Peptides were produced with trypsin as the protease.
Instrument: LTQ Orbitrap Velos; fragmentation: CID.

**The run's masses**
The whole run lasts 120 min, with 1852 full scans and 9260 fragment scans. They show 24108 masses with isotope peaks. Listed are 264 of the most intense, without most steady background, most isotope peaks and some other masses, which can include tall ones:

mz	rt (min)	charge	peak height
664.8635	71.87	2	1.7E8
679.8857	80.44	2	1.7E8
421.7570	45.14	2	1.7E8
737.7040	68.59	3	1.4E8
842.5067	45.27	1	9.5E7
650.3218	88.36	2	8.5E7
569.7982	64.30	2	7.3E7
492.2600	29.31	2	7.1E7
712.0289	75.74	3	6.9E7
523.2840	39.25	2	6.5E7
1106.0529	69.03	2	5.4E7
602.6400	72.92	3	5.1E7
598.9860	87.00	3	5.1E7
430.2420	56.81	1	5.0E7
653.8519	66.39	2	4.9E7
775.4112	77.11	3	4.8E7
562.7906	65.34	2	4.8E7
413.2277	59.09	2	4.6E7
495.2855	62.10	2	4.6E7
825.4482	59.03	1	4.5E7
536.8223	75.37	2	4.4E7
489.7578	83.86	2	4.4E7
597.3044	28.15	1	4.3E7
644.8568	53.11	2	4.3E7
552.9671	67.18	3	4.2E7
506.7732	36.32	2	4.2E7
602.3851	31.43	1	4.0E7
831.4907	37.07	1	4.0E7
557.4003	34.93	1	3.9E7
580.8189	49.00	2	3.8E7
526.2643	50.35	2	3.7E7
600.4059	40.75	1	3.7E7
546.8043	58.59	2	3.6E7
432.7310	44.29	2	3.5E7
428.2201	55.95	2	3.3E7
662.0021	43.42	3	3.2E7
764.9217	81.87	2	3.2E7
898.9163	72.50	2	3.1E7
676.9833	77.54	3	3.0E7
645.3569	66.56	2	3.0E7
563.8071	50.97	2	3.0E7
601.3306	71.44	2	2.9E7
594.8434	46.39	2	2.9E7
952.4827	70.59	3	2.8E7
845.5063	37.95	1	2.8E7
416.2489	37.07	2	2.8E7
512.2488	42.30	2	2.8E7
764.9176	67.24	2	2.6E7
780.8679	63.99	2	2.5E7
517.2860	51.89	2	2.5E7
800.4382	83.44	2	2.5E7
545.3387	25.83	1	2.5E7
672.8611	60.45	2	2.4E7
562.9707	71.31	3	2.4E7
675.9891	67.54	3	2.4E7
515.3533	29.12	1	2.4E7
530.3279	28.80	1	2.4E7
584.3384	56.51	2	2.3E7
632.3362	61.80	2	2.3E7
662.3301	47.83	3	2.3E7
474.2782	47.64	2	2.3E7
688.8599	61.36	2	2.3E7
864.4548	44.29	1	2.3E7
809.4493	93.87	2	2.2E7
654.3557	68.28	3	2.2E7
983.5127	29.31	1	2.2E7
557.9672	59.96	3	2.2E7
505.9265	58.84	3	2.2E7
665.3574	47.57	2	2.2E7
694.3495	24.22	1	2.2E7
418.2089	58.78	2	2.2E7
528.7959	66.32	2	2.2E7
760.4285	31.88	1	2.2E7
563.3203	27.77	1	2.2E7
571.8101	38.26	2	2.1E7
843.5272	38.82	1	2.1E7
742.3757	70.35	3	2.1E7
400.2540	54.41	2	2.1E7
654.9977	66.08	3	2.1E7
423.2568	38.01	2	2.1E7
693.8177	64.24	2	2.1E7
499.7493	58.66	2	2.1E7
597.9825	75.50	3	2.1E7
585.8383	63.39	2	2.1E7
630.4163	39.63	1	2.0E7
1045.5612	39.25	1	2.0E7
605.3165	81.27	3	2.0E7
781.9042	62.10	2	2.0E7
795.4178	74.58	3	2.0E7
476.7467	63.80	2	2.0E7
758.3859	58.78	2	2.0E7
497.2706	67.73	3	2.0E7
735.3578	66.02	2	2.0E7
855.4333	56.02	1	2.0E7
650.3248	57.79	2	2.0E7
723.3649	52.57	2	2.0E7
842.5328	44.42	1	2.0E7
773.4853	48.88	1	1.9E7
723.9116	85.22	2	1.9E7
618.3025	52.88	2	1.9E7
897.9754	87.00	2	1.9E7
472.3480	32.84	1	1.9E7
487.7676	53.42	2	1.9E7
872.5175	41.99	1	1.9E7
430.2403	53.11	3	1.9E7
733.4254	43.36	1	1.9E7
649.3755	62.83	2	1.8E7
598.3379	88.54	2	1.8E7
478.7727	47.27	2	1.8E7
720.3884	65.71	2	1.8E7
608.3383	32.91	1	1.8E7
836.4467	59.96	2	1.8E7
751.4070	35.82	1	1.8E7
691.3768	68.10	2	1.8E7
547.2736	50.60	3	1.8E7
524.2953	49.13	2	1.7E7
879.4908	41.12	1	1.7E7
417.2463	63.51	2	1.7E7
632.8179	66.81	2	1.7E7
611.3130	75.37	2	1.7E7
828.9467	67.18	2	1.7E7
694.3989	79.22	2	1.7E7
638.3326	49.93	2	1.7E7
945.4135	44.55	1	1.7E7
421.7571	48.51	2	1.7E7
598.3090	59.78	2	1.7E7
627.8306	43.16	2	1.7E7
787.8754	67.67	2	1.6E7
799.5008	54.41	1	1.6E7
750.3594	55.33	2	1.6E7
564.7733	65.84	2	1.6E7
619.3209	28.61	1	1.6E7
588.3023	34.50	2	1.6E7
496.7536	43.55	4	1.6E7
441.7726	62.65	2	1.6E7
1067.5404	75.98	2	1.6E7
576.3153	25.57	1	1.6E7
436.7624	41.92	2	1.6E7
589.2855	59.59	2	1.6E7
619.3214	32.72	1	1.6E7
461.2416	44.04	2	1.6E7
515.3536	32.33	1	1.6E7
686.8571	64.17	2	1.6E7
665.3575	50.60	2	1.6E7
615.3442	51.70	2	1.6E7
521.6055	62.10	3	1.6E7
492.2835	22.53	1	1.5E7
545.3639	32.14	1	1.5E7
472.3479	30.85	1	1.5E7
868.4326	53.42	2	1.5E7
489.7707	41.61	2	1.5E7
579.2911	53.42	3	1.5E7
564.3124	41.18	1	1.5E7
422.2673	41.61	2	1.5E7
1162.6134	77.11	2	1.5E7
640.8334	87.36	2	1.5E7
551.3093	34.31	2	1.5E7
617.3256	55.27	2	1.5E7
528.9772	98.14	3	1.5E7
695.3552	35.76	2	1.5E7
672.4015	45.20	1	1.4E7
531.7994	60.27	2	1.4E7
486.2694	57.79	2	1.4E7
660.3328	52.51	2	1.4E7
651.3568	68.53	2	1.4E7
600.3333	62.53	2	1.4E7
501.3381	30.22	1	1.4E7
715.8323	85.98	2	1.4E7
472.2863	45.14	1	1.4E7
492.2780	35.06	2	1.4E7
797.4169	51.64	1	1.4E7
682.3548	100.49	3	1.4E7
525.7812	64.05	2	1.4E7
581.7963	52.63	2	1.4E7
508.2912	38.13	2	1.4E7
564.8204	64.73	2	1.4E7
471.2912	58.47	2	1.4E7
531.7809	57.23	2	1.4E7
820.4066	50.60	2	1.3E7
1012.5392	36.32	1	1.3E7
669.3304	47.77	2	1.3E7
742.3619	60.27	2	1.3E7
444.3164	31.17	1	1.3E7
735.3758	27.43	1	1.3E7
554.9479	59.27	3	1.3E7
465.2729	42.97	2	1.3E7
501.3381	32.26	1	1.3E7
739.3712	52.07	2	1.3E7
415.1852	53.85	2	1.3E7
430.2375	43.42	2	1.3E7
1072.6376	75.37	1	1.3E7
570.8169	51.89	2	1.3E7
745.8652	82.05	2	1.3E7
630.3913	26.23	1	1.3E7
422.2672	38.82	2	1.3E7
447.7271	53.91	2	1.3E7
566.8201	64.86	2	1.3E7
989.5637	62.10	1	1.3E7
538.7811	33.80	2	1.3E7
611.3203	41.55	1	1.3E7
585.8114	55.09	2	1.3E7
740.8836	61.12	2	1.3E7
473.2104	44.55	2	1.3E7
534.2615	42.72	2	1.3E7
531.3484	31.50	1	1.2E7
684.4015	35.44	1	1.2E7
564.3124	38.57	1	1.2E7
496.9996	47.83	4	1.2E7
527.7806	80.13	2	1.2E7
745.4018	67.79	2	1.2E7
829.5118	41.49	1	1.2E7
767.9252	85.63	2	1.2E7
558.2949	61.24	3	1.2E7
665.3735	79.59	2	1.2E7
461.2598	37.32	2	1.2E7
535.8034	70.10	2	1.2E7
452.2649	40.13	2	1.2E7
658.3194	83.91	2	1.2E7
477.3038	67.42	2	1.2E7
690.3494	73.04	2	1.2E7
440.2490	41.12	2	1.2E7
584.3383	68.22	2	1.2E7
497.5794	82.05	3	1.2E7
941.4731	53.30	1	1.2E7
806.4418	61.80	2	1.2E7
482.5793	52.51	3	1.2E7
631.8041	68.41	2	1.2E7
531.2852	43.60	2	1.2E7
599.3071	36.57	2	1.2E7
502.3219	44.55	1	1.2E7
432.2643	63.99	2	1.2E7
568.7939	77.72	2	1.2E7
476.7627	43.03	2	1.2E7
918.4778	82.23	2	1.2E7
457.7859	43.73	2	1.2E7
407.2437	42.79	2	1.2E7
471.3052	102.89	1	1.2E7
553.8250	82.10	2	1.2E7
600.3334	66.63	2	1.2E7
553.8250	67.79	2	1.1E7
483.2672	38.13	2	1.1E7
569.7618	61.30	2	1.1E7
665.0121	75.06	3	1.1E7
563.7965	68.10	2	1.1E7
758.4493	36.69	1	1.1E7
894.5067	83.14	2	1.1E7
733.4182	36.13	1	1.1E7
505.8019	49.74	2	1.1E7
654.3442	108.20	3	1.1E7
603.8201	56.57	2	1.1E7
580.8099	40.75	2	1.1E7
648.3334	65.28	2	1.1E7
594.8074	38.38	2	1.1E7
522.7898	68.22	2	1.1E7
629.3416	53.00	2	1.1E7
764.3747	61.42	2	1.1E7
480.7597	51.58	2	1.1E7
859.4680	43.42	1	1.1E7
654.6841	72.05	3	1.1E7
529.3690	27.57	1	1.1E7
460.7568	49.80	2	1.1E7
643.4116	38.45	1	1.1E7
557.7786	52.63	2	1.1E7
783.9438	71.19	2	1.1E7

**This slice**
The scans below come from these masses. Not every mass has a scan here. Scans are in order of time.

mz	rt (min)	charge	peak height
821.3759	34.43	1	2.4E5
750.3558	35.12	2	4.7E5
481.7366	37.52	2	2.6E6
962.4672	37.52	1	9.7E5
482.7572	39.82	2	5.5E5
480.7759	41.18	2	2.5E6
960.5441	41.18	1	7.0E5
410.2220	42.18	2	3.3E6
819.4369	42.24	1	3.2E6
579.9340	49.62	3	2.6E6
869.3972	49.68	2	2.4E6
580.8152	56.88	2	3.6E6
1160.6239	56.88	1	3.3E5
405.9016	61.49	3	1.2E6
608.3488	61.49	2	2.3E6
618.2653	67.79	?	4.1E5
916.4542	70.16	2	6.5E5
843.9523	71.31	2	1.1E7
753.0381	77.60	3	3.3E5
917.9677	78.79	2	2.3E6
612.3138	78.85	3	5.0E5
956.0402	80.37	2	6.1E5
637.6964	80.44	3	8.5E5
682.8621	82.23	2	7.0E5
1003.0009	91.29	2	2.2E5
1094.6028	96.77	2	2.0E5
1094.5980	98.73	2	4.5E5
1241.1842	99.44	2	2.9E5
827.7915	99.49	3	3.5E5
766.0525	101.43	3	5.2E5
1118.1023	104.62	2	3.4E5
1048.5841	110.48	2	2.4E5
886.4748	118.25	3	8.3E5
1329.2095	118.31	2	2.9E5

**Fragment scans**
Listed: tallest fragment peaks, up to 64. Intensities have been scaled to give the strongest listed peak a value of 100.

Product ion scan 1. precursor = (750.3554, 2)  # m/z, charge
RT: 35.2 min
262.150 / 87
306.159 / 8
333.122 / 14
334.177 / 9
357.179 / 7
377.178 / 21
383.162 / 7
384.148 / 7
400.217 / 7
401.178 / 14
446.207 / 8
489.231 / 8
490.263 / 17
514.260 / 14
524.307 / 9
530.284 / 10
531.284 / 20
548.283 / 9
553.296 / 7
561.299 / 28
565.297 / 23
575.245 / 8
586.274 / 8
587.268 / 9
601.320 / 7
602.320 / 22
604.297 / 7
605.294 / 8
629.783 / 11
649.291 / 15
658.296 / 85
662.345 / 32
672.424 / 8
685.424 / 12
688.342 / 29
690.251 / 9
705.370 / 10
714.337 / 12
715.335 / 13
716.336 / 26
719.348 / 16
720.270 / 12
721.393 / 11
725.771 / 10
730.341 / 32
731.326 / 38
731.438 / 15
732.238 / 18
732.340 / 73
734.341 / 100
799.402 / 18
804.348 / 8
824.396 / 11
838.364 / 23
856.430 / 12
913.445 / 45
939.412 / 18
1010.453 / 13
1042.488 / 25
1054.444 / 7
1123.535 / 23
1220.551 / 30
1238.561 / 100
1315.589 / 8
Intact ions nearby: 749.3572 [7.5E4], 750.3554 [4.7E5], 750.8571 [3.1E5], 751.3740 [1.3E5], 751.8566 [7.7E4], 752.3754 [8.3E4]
Sequence: AIGSEEGGHTAIDSR
Assignment confidence: high, 99%
Fragment matches: 262.150 -> y2 | 377.178 -> y3 | 490.263 -> y4 | 561.299 -> y5 | 586.274 -> y11 2+ | 587.268 -> b6 | 629.783 -> y12 2+ | 649.291 -> y13-H2O 2+ | 658.296 -> y13 2+ | 662.345 -> y6 | 799.402 -> y7 | 838.364 -> b9 | 856.430 -> y8 | 913.445 -> y9 | 939.412 -> b10 | 1010.453 -> b11 | 1042.488 -> y10 | 1123.535 -> b12 | 1220.551 -> b13-H2O | 1238.561 -> b13 | 1315.589 -> y13

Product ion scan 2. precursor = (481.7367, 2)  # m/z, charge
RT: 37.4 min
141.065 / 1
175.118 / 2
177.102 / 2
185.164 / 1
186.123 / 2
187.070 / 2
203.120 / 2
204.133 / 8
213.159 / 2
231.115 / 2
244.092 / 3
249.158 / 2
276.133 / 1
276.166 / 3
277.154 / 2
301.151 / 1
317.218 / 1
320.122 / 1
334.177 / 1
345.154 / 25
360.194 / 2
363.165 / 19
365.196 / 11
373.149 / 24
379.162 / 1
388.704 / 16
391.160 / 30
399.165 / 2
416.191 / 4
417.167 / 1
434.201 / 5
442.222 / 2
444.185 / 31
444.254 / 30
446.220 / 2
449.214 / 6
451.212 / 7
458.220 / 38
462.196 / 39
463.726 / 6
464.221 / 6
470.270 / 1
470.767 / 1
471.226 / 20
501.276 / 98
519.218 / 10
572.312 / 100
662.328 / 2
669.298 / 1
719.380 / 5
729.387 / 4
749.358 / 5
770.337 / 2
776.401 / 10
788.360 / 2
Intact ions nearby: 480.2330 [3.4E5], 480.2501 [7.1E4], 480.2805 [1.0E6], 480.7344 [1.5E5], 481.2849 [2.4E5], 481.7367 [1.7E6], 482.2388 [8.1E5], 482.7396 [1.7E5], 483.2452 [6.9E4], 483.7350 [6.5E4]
Sequence: ADGFAGPATR
Assignment confidence: high, 99%
Fragment matches: 175.118 -> y1 | 187.070 -> b2 | 244.092 -> b3 | 276.133 -> int(GFA) | 276.166 -> y2 | 320.122 -> int(DGF) | 360.194 -> y7 2+ | 363.165 -> a4 | 373.149 -> b4-H2O | 388.704 -> y8 2+ | 391.160 -> b4 | 434.201 -> a5 | 444.185 -> b5-H2O | 444.254 -> y4 | 446.220 -> y9 2+ | 462.196 -> b5 | 501.276 -> y5 | 519.218 -> b6 | 572.312 -> y6 | 669.298 -> b8-H2O | 719.380 -> y7 | 770.337 -> b9-H2O | 776.401 -> y8 | 788.360 -> b9

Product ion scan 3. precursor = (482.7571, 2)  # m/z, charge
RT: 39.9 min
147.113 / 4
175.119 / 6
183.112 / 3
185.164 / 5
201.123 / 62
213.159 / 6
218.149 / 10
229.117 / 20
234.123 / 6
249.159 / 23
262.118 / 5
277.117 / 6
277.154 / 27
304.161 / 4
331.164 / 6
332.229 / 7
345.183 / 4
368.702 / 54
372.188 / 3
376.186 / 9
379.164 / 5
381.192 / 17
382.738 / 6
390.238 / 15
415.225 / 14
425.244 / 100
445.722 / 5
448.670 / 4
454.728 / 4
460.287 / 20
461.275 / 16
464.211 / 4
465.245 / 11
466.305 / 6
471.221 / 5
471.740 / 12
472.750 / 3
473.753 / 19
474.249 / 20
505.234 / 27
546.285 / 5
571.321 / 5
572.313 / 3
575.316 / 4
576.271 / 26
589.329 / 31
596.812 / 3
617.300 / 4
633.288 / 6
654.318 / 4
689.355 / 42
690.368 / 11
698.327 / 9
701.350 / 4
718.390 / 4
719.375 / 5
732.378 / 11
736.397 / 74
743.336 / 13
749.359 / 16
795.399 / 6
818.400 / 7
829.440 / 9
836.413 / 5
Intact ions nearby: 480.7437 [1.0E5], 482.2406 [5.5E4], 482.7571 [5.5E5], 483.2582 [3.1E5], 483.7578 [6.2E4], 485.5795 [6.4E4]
Sequence: DLFEQGKK
Assignment confidence: high, 99%
Fragment matches: 147.113 -> y1 | 201.123 -> a2 | 229.117 -> b2 | 277.117 -> int(FE) | 332.229 -> y3 | 368.702 -> y6 2+ | 376.186 -> b3 | 425.244 -> y7 2+ | 460.287 -> y4 | 473.753 -> precursor-H2O 2+ | 474.249 -> precursor-NH3 2+ | 571.321 -> y5-H2O | 589.329 -> y5 | 633.288 -> b5 | 718.390 -> y6-H2O | 719.375 -> y6-NH3 | 736.397 -> y6 | 818.400 -> b7

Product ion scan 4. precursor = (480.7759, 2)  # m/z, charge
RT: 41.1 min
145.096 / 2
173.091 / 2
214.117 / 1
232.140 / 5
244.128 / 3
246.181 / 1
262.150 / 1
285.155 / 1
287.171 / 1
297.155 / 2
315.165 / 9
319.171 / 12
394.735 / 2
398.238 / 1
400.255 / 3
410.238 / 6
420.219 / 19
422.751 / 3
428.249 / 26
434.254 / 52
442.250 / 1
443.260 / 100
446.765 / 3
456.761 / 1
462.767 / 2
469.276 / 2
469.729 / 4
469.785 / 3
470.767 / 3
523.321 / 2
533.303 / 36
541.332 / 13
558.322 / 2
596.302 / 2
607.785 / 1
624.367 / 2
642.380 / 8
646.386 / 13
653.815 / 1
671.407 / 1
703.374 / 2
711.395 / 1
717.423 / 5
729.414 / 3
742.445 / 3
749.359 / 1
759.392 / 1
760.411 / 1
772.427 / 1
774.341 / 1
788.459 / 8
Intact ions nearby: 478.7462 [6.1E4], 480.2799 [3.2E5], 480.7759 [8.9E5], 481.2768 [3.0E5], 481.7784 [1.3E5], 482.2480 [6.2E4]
Sequence: TAAAIITSRG
Assignment confidence: high, 99%
Fragment matches: 145.096 -> a2 | 173.091 -> b2 | 214.117 -> int(AAA) | 232.140 -> y2 | 244.128 -> b3 | 287.171 -> a4 | 297.155 -> b4-H2O | 315.165 -> b4 | 319.171 -> y3 | 394.735 -> y8 2+ | 400.255 -> a5 | 410.238 -> b5-H2O | 420.219 -> y4 | 428.249 -> b5 | 434.254 -> b9-H2O 2+ | 443.260 -> b9 2+ | 523.321 -> b6-H2O | 533.303 -> y5 | 541.332 -> b6 | 624.367 -> b7-H2O | 642.380 -> b7 | 646.386 -> y6 | 711.395 -> b8-H2O | 717.423 -> y7 | 729.414 -> b8 | 788.459 -> y8

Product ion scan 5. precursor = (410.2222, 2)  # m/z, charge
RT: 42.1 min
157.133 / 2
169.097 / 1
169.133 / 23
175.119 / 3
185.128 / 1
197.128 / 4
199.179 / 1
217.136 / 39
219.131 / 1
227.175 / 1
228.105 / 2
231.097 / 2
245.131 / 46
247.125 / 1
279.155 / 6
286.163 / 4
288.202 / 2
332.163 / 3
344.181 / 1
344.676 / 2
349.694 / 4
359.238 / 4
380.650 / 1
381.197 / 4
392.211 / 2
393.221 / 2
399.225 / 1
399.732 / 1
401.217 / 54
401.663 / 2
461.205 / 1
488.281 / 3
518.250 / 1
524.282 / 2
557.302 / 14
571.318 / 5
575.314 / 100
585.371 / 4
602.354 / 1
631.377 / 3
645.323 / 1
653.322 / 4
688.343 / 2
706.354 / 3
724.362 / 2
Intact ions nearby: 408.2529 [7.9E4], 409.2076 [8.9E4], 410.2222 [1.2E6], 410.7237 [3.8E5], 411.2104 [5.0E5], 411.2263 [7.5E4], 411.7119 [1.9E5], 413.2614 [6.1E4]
Sequence: LMSQ[+0.9840]ALR
Assignment confidence: high, 99%
Fragment matches: 157.133 -> int(AL-CO) | 175.119 -> y1 | 185.128 -> int(AL) | 217.136 -> a2 | 245.131 -> b2 | 279.155 -> y5-H2O 2+ | 288.202 -> y2 | 332.163 -> b3 | 344.676 -> y6-H2O 2+ | 359.238 -> y3 | 401.217 -> precursor-H2O 2+ | 461.205 -> b4 | 488.281 -> y4 | 557.302 -> y5-H2O | 575.314 -> y5 | 645.323 -> b6 | 688.343 -> y6-H2O | 706.354 -> y6

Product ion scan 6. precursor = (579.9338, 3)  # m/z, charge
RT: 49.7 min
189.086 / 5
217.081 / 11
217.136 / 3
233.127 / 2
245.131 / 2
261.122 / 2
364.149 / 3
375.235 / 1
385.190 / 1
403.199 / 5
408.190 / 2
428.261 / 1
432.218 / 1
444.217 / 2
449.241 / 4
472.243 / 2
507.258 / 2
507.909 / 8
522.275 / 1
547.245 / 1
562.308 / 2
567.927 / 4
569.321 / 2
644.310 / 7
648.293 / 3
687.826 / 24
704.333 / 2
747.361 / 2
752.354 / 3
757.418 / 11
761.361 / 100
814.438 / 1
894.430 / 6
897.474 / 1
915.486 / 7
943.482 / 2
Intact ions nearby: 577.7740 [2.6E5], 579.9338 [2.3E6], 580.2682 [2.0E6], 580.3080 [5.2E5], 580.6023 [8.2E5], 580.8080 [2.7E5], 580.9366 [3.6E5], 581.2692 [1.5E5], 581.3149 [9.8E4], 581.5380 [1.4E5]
Sequence: SEFSDEEAASLKPGDR
Assignment confidence: fairly high, 90%
Fragment matches: 189.086 -> a2 | 217.081 -> b2 | 364.149 -> b3 | 444.217 -> y4 | 449.241 -> y9-NH3 2+ | 507.909 -> y14 3+ | 522.275 -> y10 2+ | 644.310 -> y12 2+ | 687.826 -> y13 2+ | 752.354 -> y14-H2O 2+ | 761.361 -> y14 2+ | 897.474 -> y9-NH3

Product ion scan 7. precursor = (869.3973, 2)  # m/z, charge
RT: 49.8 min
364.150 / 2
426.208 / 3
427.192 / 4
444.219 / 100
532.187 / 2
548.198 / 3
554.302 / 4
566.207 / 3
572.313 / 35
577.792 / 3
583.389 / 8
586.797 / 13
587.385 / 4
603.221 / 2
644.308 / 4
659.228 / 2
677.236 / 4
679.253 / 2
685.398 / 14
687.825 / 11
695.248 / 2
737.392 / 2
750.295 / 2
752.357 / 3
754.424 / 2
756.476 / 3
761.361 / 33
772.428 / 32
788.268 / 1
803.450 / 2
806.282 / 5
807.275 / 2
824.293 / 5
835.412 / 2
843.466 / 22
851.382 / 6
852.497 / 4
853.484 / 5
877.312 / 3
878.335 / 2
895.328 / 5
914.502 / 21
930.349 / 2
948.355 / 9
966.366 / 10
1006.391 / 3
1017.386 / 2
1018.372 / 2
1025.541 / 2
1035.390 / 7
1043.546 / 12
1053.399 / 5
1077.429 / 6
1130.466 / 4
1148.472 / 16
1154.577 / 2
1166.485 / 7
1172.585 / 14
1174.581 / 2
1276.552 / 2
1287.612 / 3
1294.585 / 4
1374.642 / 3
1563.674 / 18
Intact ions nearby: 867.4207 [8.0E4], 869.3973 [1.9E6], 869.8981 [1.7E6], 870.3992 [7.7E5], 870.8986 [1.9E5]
Same neutral mass as scan 6, in a different charge state and at about the same time. The peaks in common include scan 6's b3, y4, y12 2+, y13 2+ and y14 2+.
Sequence: SEFSDEEAASLKPGDR
Assignment confidence: high, 99%
Fragment matches: 364.150 -> b3 | 426.208 -> y4-H2O | 427.192 -> y4-NH3 | 444.219 -> y4 | 548.198 -> b5-H2O | 554.302 -> y5-H2O | 566.207 -> b5 | 572.313 -> y5 | 577.792 -> y11-H2O 2+ | 586.797 -> y11 2+ | 644.308 -> y12 2+ | 677.236 -> b6-H2O | 685.398 -> y6 | 687.825 -> y13 2+ | 695.248 -> b6 | 752.357 -> y14-H2O 2+ | 754.424 -> y7-H2O | 761.361 -> y14 2+ | 772.428 -> y7 | 806.282 -> b7-H2O | 824.293 -> b7 | 843.466 -> y8 | 877.312 -> b8-H2O | 895.328 -> b8 | 914.502 -> y9 | 948.355 -> b9-H2O | 966.366 -> b9 | 1025.541 -> y10-H2O | 1035.390 -> b10-H2O | 1043.546 -> y10 | 1053.399 -> b10 | 1148.472 -> b11-H2O | 1154.577 -> y11-H2O | 1166.485 -> b11 | 1172.585 -> y11 | 1287.612 -> y12 | 1294.585 -> b12 | 1374.642 -> y13 | 1563.674 -> b15

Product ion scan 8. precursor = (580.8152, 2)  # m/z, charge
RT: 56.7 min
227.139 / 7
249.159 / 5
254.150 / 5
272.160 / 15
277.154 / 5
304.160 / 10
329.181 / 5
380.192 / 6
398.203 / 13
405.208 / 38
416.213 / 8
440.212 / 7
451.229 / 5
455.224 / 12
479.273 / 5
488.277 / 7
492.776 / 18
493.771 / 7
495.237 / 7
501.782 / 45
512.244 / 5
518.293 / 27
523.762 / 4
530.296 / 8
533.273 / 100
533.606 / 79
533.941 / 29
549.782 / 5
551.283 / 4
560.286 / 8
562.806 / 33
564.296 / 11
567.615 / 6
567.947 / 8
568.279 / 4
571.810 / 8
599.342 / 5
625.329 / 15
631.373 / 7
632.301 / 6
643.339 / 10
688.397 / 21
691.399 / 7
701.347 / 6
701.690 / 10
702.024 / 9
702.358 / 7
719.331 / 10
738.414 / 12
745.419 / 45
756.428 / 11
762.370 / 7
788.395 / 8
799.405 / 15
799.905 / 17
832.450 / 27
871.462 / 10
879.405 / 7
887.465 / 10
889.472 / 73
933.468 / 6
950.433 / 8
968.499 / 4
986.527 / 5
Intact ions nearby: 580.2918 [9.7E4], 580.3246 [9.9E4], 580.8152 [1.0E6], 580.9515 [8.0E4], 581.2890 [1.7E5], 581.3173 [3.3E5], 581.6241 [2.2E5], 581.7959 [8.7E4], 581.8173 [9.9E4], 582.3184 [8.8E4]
Sequence: TGLGSGGLLTER
Assignment confidence: high, 99%
Fragment matches: 254.150 -> b3-H2O | 272.160 -> b3 | 304.160 -> y2 | 329.181 -> b4 | 398.203 -> b5-H2O | 405.208 -> y3 | 416.213 -> b5 | 455.224 -> b6-H2O | 492.776 -> y10-H2O 2+ | 501.782 -> y10 2+ | 512.244 -> b7-H2O | 518.293 -> y4 | 530.296 -> y11 2+ | 571.810 -> precursor-H2O 2+ | 625.329 -> b8-H2O | 631.373 -> y5 | 643.339 -> b8 | 688.397 -> y6 | 738.414 -> b9-H2O | 745.419 -> y7 | 756.428 -> b9 | 832.450 -> y8 | 871.462 -> y9-H2O | 889.472 -> y9 | 968.499 -> b11-H2O

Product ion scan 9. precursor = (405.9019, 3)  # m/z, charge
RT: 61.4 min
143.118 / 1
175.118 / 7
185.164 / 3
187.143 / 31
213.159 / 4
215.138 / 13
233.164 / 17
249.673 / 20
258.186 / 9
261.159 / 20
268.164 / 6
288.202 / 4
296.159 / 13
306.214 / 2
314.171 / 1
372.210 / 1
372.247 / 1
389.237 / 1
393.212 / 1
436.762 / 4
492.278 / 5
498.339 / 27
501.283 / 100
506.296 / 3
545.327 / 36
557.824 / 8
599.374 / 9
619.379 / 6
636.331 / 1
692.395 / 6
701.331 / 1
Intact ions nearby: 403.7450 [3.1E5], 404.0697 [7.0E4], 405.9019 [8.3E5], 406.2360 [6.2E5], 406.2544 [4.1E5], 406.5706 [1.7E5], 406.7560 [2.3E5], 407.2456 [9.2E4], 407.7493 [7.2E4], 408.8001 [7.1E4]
Sequence: TLEELDVLRK
Assignment confidence: fairly high, 85%
Fragment matches: 185.164 -> int(VL-CO) | 187.143 -> a2 | 213.159 -> int(VL) | 215.138 -> b2 | 249.673 -> y4-NH3 2+ | 258.186 -> y4 2+ | 436.762 -> y7 2+ | 492.278 -> y8-H2O 2+ | 498.339 -> y4-NH3 | 501.283 -> y8 2+ | 557.824 -> y9 2+ | 701.331 -> b6

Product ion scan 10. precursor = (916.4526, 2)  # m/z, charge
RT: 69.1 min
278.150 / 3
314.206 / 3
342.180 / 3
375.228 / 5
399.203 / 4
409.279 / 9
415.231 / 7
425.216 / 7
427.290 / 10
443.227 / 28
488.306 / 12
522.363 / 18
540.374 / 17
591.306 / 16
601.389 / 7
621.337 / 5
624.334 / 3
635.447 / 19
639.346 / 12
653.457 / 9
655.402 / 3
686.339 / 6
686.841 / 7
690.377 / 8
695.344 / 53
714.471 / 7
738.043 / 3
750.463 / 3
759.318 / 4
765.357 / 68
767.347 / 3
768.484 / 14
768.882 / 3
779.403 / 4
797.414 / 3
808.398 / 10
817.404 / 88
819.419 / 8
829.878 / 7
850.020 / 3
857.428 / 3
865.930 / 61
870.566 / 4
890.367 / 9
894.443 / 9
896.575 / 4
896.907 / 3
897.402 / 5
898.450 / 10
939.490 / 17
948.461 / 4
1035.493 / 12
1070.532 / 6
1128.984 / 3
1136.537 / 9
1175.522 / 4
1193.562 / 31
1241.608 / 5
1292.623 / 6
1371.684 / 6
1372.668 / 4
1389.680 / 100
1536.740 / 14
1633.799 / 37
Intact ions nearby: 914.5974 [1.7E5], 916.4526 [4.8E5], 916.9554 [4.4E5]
Sequence: TPPFPVGTSEEVSESLR
Assignment confidence: high, 99%
Fragment matches: 278.150 -> b3-H2O | 342.180 -> int(PPF) | 415.231 -> a4 | 425.216 -> b4-H2O | 443.227 -> b4 | 591.306 -> y5 | 621.337 -> b6-H2O | 639.346 -> b6 | 686.339 -> y13-H2O 2+ | 686.841 -> y13-H2O 2+ isotope | 690.377 -> y6 | 695.344 -> y13 2+ | 768.882 -> y14 2+ | 779.403 -> b8-H2O | 797.414 -> b8 | 808.398 -> y15-H2O 2+ | 817.404 -> y15 2+ | 819.419 -> y7 | 865.930 -> y16 2+ | 948.461 -> y8 | 1035.493 -> y9 | 1136.537 -> y10 | 1193.562 -> y11 | 1241.608 -> b12 | 1292.623 -> y12 | 1371.684 -> y13-H2O | 1372.668 -> y13-NH3 | 1389.680 -> y13 | 1536.740 -> y14 | 1633.799 -> y15

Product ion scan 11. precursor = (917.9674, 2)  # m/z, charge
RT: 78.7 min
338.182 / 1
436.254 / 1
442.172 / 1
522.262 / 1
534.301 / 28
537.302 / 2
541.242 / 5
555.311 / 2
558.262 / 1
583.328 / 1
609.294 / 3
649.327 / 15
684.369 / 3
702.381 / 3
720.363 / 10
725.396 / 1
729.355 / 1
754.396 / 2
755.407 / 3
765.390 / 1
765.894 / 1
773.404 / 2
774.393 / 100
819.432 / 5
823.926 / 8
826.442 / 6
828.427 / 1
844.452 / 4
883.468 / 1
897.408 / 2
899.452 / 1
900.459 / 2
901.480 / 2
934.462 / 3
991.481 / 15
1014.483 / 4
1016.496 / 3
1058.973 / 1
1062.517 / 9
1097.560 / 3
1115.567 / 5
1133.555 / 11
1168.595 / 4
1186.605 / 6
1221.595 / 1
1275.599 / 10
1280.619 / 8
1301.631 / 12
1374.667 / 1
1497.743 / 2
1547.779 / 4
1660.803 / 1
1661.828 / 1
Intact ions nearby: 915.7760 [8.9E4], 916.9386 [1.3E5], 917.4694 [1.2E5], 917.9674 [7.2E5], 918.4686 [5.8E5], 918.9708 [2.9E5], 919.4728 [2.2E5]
Sequence: TSVPGLFAAGDVADPVYR
Assignment confidence: high, 99%
Fragment matches: 338.182 -> y2 | 534.301 -> y4 | 537.302 -> b6-H2O | 555.311 -> b6 | 649.327 -> y5 | 684.369 -> b7-H2O | 702.381 -> b7 | 720.363 -> y6 | 755.407 -> b8-H2O | 765.390 -> y15-H2O 2+ | 765.894 -> y15-H2O 2+ isotope | 774.393 -> y15 2+ | 819.432 -> y7 | 823.926 -> y16 2+ | 826.442 -> b9-H2O | 844.452 -> b9 | 883.468 -> b10-H2O | 901.480 -> b10 | 934.462 -> y8 | 991.481 -> y9 | 1016.496 -> b11 | 1062.517 -> y10 | 1097.560 -> b12-H2O | 1115.567 -> b12 | 1133.555 -> y11 | 1168.595 -> b13-H2O | 1186.605 -> b13 | 1280.619 -> y12 | 1301.631 -> b14 | 1497.743 -> b16 | 1547.779 -> y15 | 1660.803 -> b17

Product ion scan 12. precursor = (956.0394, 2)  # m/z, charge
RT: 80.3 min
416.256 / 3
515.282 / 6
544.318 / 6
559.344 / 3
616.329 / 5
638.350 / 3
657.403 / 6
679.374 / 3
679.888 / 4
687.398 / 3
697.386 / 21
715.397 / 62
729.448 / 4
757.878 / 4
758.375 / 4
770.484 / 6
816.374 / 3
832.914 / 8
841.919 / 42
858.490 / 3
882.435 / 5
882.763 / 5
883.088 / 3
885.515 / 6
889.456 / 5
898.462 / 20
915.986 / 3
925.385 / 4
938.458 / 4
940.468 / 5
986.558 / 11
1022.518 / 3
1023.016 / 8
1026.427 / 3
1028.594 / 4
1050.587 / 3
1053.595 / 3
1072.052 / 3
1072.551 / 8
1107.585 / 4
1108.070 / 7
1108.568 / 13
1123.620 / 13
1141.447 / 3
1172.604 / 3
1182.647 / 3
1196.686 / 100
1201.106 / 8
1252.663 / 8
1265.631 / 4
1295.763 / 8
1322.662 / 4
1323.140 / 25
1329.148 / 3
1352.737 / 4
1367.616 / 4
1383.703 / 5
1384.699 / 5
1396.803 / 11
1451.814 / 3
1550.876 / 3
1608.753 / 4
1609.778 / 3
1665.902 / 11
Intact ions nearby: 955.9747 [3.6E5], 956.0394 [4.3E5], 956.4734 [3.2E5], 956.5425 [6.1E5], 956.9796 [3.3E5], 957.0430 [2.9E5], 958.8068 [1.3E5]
Sequence: KDASLTVPAGIEGIVVDVK
Assignment confidence: high, 99%
Fragment matches: 515.282 -> b5 | 559.344 -> y5 | 616.329 -> b6 | 687.398 -> a7 | 697.386 -> b7-H2O | 715.397 -> b7 | 729.448 -> y7 | 858.490 -> y8 | 1028.594 -> y10 | 1053.595 -> b11 | 1196.686 -> y12 | 1295.763 -> y13 | 1352.737 -> b14 | 1396.803 -> y14 | 1451.814 -> b15 | 1550.876 -> b16 | 1665.902 -> b17

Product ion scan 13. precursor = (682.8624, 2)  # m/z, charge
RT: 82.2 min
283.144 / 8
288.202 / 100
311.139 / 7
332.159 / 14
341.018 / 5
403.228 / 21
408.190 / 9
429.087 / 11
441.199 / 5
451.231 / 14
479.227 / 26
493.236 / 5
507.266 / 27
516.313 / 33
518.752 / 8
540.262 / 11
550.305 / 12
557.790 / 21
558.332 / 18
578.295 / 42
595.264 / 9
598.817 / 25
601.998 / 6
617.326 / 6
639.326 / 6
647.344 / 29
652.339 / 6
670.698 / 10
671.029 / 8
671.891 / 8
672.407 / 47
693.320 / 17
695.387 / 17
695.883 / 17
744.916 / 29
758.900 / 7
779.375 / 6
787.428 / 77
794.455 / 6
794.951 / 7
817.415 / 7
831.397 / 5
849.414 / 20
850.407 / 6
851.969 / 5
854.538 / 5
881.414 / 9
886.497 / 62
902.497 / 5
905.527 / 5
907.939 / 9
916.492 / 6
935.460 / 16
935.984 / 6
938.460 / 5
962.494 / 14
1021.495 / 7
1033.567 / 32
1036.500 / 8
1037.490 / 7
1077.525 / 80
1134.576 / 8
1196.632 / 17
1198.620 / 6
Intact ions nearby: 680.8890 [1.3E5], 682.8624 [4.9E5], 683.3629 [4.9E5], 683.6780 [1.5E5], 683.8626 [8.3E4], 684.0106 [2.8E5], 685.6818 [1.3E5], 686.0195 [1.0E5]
Sequence: APYFVDGVIN[+0.9840]LR
Assignment confidence: high, 99%
Fragment matches: 283.144 -> int(YF-CO) | 288.202 -> y2 | 311.139 -> int(YF) | 332.159 -> b3 | 403.228 -> y3 | 408.190 -> int(PYF) | 451.231 -> a4 | 479.227 -> b4 | 516.313 -> y4 | 550.305 -> a5 | 578.295 -> b5 | 598.817 -> y10 2+ | 647.344 -> y11 2+ | 672.407 -> y6 | 693.320 -> b6 | 787.428 -> y7 | 831.397 -> b8-H2O | 849.414 -> b8 | 886.497 -> y8 | 962.494 -> b9 | 1033.567 -> y9 | 1077.525 -> b10 | 1196.632 -> y10

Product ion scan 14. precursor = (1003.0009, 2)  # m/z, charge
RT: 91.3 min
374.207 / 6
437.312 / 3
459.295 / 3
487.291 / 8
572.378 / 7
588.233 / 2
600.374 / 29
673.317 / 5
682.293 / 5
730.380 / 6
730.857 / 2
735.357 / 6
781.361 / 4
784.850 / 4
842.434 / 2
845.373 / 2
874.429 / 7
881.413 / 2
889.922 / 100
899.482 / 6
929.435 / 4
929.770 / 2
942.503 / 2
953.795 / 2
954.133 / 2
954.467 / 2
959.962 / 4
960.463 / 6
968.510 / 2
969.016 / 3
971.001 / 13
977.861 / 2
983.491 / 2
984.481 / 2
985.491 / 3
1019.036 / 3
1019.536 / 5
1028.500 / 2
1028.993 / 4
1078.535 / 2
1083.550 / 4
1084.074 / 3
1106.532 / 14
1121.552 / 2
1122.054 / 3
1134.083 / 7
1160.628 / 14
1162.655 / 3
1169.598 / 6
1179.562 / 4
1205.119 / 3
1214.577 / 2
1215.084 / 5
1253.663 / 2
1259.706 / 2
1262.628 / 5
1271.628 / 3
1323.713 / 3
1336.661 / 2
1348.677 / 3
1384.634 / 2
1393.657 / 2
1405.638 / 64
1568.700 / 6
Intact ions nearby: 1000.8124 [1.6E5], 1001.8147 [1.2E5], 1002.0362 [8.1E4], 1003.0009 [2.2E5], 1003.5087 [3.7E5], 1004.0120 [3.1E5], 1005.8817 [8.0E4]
Sequence: ILPLYPSDPEVVFDMNR
Assignment confidence: fairly high, 90%
Fragment matches: 374.207 -> int(PLY) | 437.312 -> b4 | 487.291 -> int(LPLY) | 572.378 -> a5 | 600.374 -> b5 | 673.317 -> int(PLYPSD) | 682.293 -> y5 | 781.361 -> y6 | 784.850 -> y13 2+ | 881.413 -> y15-NH3 2+ | 889.922 -> y15 2+ | 899.482 -> b8 | 1106.532 -> y9 | 1323.713 -> b12 | 1405.638 -> y12 | 1568.700 -> y13

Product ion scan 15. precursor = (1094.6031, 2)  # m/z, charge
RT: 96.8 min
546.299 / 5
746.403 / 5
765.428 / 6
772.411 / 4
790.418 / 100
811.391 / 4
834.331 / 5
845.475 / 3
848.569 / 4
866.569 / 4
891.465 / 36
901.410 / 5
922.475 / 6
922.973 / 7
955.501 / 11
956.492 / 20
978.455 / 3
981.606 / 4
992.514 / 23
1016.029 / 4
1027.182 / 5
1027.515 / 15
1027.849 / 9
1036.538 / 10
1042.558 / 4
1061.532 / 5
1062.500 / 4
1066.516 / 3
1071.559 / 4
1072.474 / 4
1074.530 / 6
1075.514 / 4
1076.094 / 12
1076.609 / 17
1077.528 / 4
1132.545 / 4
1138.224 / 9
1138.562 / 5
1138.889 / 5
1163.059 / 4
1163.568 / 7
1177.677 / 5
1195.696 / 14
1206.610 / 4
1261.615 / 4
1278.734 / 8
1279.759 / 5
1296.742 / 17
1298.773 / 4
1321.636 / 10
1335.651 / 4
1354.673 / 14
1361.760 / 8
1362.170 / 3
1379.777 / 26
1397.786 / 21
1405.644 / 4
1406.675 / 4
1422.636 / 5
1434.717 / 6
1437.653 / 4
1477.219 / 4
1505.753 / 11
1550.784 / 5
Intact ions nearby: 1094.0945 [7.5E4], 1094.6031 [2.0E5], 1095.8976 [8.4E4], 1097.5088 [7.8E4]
Sequence: LVIVGTVALDDVTTPFGTVNR selected as M+1
Assignment confidence: fairly high, 90%
Fragment matches: 546.299 -> y5 | 772.411 -> y7-H2O | 790.418 -> y7 | 866.569 -> b9 | 891.465 -> y8 | 922.475 -> y18-H2O 2+ | 922.973 -> y18-NH3 2+ | 992.514 -> y9 | 1177.677 -> b12-H2O | 1195.696 -> b12 | 1206.610 -> y11 | 1278.734 -> b13-H2O | 1296.742 -> b13 | 1321.636 -> y12 | 1379.777 -> b14-H2O | 1397.786 -> b14 | 1434.717 -> y13 | 1505.753 -> y14

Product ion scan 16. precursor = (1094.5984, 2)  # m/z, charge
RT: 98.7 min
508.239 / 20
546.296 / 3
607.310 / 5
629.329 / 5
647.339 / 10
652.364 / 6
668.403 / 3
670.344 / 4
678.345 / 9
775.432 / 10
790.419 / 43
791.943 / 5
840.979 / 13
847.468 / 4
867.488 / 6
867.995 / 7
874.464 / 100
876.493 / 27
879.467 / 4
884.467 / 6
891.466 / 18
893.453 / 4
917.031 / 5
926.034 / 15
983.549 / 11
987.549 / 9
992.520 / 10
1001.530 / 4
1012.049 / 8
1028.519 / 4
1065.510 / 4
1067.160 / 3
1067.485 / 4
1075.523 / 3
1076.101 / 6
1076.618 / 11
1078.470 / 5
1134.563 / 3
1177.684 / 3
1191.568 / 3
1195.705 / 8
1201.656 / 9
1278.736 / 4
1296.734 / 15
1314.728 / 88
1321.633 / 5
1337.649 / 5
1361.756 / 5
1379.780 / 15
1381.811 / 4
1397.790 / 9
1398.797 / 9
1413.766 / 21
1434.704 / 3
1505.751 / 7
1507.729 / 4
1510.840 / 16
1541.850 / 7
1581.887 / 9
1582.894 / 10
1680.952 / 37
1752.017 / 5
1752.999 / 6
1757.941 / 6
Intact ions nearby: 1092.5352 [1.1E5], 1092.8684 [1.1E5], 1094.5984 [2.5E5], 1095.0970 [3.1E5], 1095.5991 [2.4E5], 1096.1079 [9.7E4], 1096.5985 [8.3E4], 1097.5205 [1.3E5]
Sequence: LVIVGTVALDDVTTPFGTVNR selected as M+1
Assignment confidence: medium, 80%
Fragment matches: 546.296 -> y5 | 790.419 -> y7 | 891.466 -> y8 | 992.520 -> y9 | 1177.684 -> b12-H2O | 1195.705 -> b12 | 1278.736 -> b13-H2O | 1296.734 -> b13 | 1321.633 -> y12 | 1379.780 -> b14-H2O | 1397.790 -> b14 | 1398.797 -> b14 isotope | 1434.704 -> y13 | 1505.751 -> y14

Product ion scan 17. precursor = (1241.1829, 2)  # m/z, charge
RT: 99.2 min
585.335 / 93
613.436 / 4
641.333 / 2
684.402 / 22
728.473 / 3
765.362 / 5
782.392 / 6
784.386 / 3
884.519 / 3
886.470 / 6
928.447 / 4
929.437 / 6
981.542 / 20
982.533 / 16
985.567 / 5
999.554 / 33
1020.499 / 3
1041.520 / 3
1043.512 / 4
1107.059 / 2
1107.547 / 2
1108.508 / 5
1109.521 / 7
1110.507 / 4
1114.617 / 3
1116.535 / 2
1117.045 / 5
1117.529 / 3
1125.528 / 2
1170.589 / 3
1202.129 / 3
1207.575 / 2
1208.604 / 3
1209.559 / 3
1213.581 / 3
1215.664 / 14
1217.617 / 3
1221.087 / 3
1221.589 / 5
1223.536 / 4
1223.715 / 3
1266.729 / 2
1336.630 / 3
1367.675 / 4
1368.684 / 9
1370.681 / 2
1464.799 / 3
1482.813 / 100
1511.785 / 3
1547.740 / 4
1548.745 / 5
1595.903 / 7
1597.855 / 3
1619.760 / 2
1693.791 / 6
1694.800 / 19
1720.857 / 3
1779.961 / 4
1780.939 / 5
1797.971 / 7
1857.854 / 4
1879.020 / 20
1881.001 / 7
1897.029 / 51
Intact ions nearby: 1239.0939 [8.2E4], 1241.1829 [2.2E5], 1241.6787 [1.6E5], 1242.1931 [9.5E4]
Sequence: VVVLEMNTLPGLTETSLVPEIAR
Assignment confidence: fairly high, 90%
Fragment matches: 585.335 -> y5 | 684.402 -> y6 | 884.519 -> y8 | 886.470 -> b8 | 981.542 -> b9-H2O | 982.533 -> b9-NH3 | 985.567 -> y9 | 999.554 -> b9 | 1114.617 -> y10 | 1215.664 -> y11 | 1266.729 -> b12 | 1464.799 -> y14-H2O | 1482.813 -> y14 | 1595.903 -> y15 | 1597.855 -> b15 | 1779.961 -> b17-H2O | 1780.939 -> b17-NH3 | 1797.971 -> b17 | 1879.020 -> b18-H2O | 1897.029 -> b18

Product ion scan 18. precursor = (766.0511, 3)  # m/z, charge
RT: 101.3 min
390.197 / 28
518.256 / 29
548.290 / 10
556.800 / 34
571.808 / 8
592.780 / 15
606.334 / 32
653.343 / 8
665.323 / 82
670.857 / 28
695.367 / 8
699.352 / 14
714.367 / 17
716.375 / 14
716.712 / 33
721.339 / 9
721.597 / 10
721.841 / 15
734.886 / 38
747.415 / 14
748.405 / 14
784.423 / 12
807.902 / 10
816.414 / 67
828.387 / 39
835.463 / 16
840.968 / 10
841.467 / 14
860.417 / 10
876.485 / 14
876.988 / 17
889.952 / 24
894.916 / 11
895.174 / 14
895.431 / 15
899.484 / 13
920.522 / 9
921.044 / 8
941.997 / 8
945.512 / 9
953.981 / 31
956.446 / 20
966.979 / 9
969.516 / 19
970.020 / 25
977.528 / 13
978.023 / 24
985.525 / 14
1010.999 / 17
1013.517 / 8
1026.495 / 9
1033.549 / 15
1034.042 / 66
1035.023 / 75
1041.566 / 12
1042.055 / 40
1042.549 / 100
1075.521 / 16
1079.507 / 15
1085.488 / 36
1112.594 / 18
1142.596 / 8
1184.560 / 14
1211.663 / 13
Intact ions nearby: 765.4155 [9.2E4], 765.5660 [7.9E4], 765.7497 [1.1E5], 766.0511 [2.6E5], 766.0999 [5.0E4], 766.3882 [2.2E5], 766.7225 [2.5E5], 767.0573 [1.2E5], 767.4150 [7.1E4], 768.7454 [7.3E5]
Sequence: NIDLDKLSNVVEQYFQNEK
Assignment confidence: high, 99%
Fragment matches: 390.197 -> y3 | 518.256 -> y4 | 548.290 -> b10-NH3 2+ | 556.800 -> b10 2+ | 592.780 -> y9 2+ | 606.334 -> b11 2+ | 665.323 -> y5 | 670.857 -> b12 2+ | 734.886 -> b13 2+ | 807.902 -> b14-NH3 2+ | 816.414 -> b14 2+ | 828.387 -> y6 | 889.952 -> b15 2+ | 899.484 -> b8 | 953.981 -> b16 2+ | 956.446 -> y7 | 985.525 -> a9 | 1010.999 -> b17 2+ | 1013.517 -> b9 | 1026.495 -> y17-NH3 2+ | 1075.521 -> b18 2+ | 1085.488 -> y8 | 1112.594 -> b10 | 1184.560 -> y9 | 1211.663 -> b11

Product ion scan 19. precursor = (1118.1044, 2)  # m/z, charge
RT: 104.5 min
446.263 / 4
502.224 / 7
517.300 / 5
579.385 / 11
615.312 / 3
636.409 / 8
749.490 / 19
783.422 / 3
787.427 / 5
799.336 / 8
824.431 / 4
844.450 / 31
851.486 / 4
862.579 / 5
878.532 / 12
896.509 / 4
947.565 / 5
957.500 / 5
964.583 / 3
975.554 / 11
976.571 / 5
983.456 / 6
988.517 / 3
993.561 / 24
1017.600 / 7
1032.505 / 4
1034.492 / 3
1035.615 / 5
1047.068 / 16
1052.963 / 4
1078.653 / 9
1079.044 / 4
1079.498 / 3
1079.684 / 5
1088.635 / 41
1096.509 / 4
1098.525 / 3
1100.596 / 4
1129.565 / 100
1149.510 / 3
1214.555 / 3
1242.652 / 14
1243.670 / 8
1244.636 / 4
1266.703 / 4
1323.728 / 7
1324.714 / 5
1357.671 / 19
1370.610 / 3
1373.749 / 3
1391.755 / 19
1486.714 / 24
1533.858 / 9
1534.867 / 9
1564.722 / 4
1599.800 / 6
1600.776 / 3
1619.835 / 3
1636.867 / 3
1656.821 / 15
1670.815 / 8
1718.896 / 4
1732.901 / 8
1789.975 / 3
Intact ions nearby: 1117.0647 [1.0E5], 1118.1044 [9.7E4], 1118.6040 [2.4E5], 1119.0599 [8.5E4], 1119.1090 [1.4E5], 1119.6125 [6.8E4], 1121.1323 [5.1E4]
Sequence: AAPLLLGIEDLPGMGGNVADALK
Assignment confidence: high, 99%
Fragment matches: 446.263 -> y4 | 517.300 -> y5 | 579.385 -> b6 | 636.409 -> b7 | 749.490 -> b8 | 787.427 -> y8 | 844.450 -> y9 | 878.532 -> b9 | 975.554 -> b10-H2O | 993.561 -> b10 | 1032.505 -> y11 | 1047.068 -> y21 2+ | 1088.635 -> b11-H2O | 1129.565 -> y12 | 1242.652 -> y13 | 1357.671 -> y14 | 1373.749 -> b14-H2O | 1391.755 -> b14 | 1486.714 -> y15 | 1599.800 -> y16 | 1619.835 -> b17 | 1656.821 -> y17 | 1718.896 -> b18

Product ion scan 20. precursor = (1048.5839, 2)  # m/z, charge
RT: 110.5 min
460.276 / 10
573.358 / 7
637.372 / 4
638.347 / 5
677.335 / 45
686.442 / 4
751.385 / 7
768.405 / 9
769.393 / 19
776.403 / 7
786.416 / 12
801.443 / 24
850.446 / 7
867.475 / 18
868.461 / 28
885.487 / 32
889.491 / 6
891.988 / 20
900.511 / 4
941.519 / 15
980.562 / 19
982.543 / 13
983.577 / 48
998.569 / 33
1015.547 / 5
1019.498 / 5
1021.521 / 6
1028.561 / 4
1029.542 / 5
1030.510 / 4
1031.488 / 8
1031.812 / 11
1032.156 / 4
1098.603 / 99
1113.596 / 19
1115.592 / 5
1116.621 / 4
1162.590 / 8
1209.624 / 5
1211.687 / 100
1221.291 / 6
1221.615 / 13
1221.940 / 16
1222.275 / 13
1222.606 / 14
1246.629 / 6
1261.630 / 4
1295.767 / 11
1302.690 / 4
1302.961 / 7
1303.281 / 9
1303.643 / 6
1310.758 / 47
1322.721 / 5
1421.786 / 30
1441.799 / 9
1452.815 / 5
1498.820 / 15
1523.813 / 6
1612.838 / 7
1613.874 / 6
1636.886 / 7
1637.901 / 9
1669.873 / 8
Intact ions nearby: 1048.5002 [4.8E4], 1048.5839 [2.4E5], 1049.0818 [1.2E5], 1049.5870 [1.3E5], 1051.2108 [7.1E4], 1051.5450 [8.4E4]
Sequence: TIVLGNGMVIDPEALIAEIK
Assignment confidence: high, 99%
Fragment matches: 460.276 -> y4 | 573.358 -> y5 | 637.372 -> b7-H2O | 638.347 -> b7-NH3 | 686.442 -> y6 | 768.405 -> b8-H2O | 769.393 -> b8-NH3 | 786.416 -> b8 | 867.475 -> b9-H2O | 868.461 -> b9-NH3 | 885.487 -> b9 | 891.988 -> y17 2+ | 941.519 -> y18 2+ | 980.562 -> b10-H2O | 983.577 -> y9 | 998.569 -> b10 | 1098.603 -> y10 | 1113.596 -> b11 | 1211.687 -> y11 | 1310.758 -> y12 | 1441.799 -> y13 | 1498.820 -> y14 | 1523.813 -> b15 | 1636.886 -> b16 | 1637.901 -> b16 isotope | 1669.873 -> y16

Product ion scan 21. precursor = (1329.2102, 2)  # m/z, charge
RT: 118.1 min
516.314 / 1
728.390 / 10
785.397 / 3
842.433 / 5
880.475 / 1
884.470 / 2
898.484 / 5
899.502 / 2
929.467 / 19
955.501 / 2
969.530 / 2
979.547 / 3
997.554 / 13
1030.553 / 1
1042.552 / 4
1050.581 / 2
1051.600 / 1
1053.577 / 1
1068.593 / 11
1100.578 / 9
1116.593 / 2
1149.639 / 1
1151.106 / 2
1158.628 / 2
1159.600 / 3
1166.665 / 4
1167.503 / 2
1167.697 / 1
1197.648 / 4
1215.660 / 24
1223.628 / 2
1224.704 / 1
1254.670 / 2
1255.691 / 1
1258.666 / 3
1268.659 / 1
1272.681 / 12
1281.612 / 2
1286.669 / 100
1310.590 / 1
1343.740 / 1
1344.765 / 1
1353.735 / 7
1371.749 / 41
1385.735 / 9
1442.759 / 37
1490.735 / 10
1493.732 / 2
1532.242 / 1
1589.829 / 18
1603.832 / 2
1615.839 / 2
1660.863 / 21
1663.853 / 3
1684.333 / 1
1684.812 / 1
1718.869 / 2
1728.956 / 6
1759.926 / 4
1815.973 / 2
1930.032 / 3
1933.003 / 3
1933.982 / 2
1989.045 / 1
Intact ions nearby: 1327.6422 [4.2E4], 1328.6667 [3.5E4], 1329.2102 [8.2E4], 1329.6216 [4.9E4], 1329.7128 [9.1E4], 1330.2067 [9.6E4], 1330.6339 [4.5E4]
Sequence: VIESGLADLVAFGVPFISNPDLVER
Assignment confidence: high, 99%
Fragment matches: 516.314 -> y4 | 728.390 -> y6 | 785.397 -> b8 | 842.433 -> y7 | 880.475 -> y16 2+ | 898.484 -> b9 | 929.467 -> y8 | 979.547 -> b10-H2O | 997.554 -> b10 | 1042.552 -> y9 | 1050.581 -> b11-H2O | 1068.593 -> b11 | 1197.648 -> b12-H2O | 1215.660 -> b12 | 1254.670 -> b13-H2O | 1268.659 -> y11-H2O | 1272.681 -> b13 | 1286.669 -> y11 | 1353.735 -> b14-H2O | 1371.749 -> b14 | 1385.735 -> y12 | 1442.759 -> y13 | 1589.829 -> y14 | 1660.863 -> y15 | 1728.956 -> b17 | 1759.926 -> y16 | 1815.973 -> b18 | 1930.032 -> b19

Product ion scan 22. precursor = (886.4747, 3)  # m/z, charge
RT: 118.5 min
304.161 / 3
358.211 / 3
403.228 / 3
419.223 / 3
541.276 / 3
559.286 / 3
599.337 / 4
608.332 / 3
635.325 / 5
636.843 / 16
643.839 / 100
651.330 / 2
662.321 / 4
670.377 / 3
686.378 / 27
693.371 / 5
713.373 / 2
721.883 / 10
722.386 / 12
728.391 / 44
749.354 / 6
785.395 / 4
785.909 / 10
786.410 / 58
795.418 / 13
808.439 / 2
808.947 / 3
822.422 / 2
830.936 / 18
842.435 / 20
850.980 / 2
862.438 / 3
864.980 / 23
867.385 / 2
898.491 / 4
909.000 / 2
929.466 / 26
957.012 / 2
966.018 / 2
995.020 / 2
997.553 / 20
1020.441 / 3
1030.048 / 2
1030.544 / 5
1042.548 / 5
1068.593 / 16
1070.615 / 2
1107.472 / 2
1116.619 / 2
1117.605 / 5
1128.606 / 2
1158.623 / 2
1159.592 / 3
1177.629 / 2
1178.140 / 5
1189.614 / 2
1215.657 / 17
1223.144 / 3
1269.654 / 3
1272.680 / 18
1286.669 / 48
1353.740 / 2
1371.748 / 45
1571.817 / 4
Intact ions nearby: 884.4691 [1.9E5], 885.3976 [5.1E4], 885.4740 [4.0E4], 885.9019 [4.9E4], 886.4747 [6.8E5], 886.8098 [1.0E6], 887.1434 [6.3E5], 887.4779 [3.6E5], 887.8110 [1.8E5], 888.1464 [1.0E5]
The same neutral mass as scan 21, at another charge and at about the same time. The peaks in common include scan 21's b12, b13, b14, y6, y7, y8, y9 and y11.
Sequence: VIESGLADLVAFGVPFISNPDLVER
Assignment confidence: high, 99%
Fragment matches: 304.161 -> y2 | 358.211 -> int(PFI) | 403.228 -> y3 | 559.286 -> int(PFISN) | 599.337 -> b6 | 635.325 -> y11-NH3 2+ | 643.839 -> y11 2+ | 670.377 -> b7 | 693.371 -> y12 2+ | 713.373 -> y13-NH3 2+ | 721.883 -> y13 2+ | 722.386 -> y13 2+ isotope | 728.391 -> y6 | 785.395 -> b8 | 786.410 -> y14-H2O 2+ | 795.418 -> y14 2+ | 822.422 -> y15-NH3 2+ | 830.936 -> y15 2+ | 842.435 -> y7 | 898.491 -> b9 | 929.466 -> y8 | 997.553 -> b10 | 1030.048 -> y19 2+ | 1030.544 -> y19 2+ isotope | 1042.548 -> y9 | 1068.593 -> b11 | 1189.614 -> y10 | 1215.657 -> b12 | 1223.144 -> y23 2+ | 1269.654 -> y11-NH3 | 1272.680 -> b13 | 1286.669 -> y11 | 1353.740 -> b14-H2O | 1371.748 -> b14 | 1571.817 -> y14-H2O

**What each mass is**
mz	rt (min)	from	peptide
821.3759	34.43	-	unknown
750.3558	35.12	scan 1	AIGSEEGGHTAIDSR
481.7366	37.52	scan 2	ADGFAGPATR
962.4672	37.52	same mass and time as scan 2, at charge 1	ADGFAGPATR
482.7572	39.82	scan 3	DLFEQGKK
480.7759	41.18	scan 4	TAAAIITSRG
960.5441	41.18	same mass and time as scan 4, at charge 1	TAAAIITSRG
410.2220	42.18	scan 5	LMSQ[+0.9840]ALR
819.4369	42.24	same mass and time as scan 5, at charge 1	LMSQ[+0.9840]ALR
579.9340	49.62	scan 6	SEFSDEEAASLKPGDR
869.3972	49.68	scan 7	SEFSDEEAASLKPGDR
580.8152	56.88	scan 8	TGLGSGGLLTER
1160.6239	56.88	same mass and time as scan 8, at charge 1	TGLGSGGLLTER
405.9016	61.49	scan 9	TLEELDVLRK
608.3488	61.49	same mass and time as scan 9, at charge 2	TLEELDVLRK
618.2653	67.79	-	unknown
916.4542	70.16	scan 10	TPPFPVGTSEEVSESLR
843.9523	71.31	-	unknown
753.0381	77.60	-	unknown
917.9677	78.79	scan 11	TSVPGLFAAGDVADPVYR
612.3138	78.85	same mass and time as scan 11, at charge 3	TSVPGLFAAGDVADPVYR
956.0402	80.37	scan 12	KDASLTVPAGIEGIVVDVK
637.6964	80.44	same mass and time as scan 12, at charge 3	KDASLTVPAGIEGIVVDVK
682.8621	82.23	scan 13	APYFVDGVIN[+0.9840]LR
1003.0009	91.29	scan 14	ILPLYPSDPEVVFDMNR
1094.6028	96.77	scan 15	LVIVGTVALDDVTTPFGTVNR selected as M+1
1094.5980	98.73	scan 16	LVIVGTVALDDVTTPFGTVNR selected as M+1 (uncertain)
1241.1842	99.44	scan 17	VVVLEMNTLPGLTETSLVPEIAR
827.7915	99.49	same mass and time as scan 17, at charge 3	VVVLEMNTLPGLTETSLVPEIAR
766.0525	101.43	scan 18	NIDLDKLSNVVEQYFQNEK
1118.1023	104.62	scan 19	AAPLLLGIEDLPGMGGNVADALK
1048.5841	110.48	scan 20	TIVLGNGMVIDPEALIAEIK
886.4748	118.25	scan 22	VIESGLADLVAFGVPFISNPDLVER
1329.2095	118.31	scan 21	VIESGLADLVAFGVPFISNPDLVER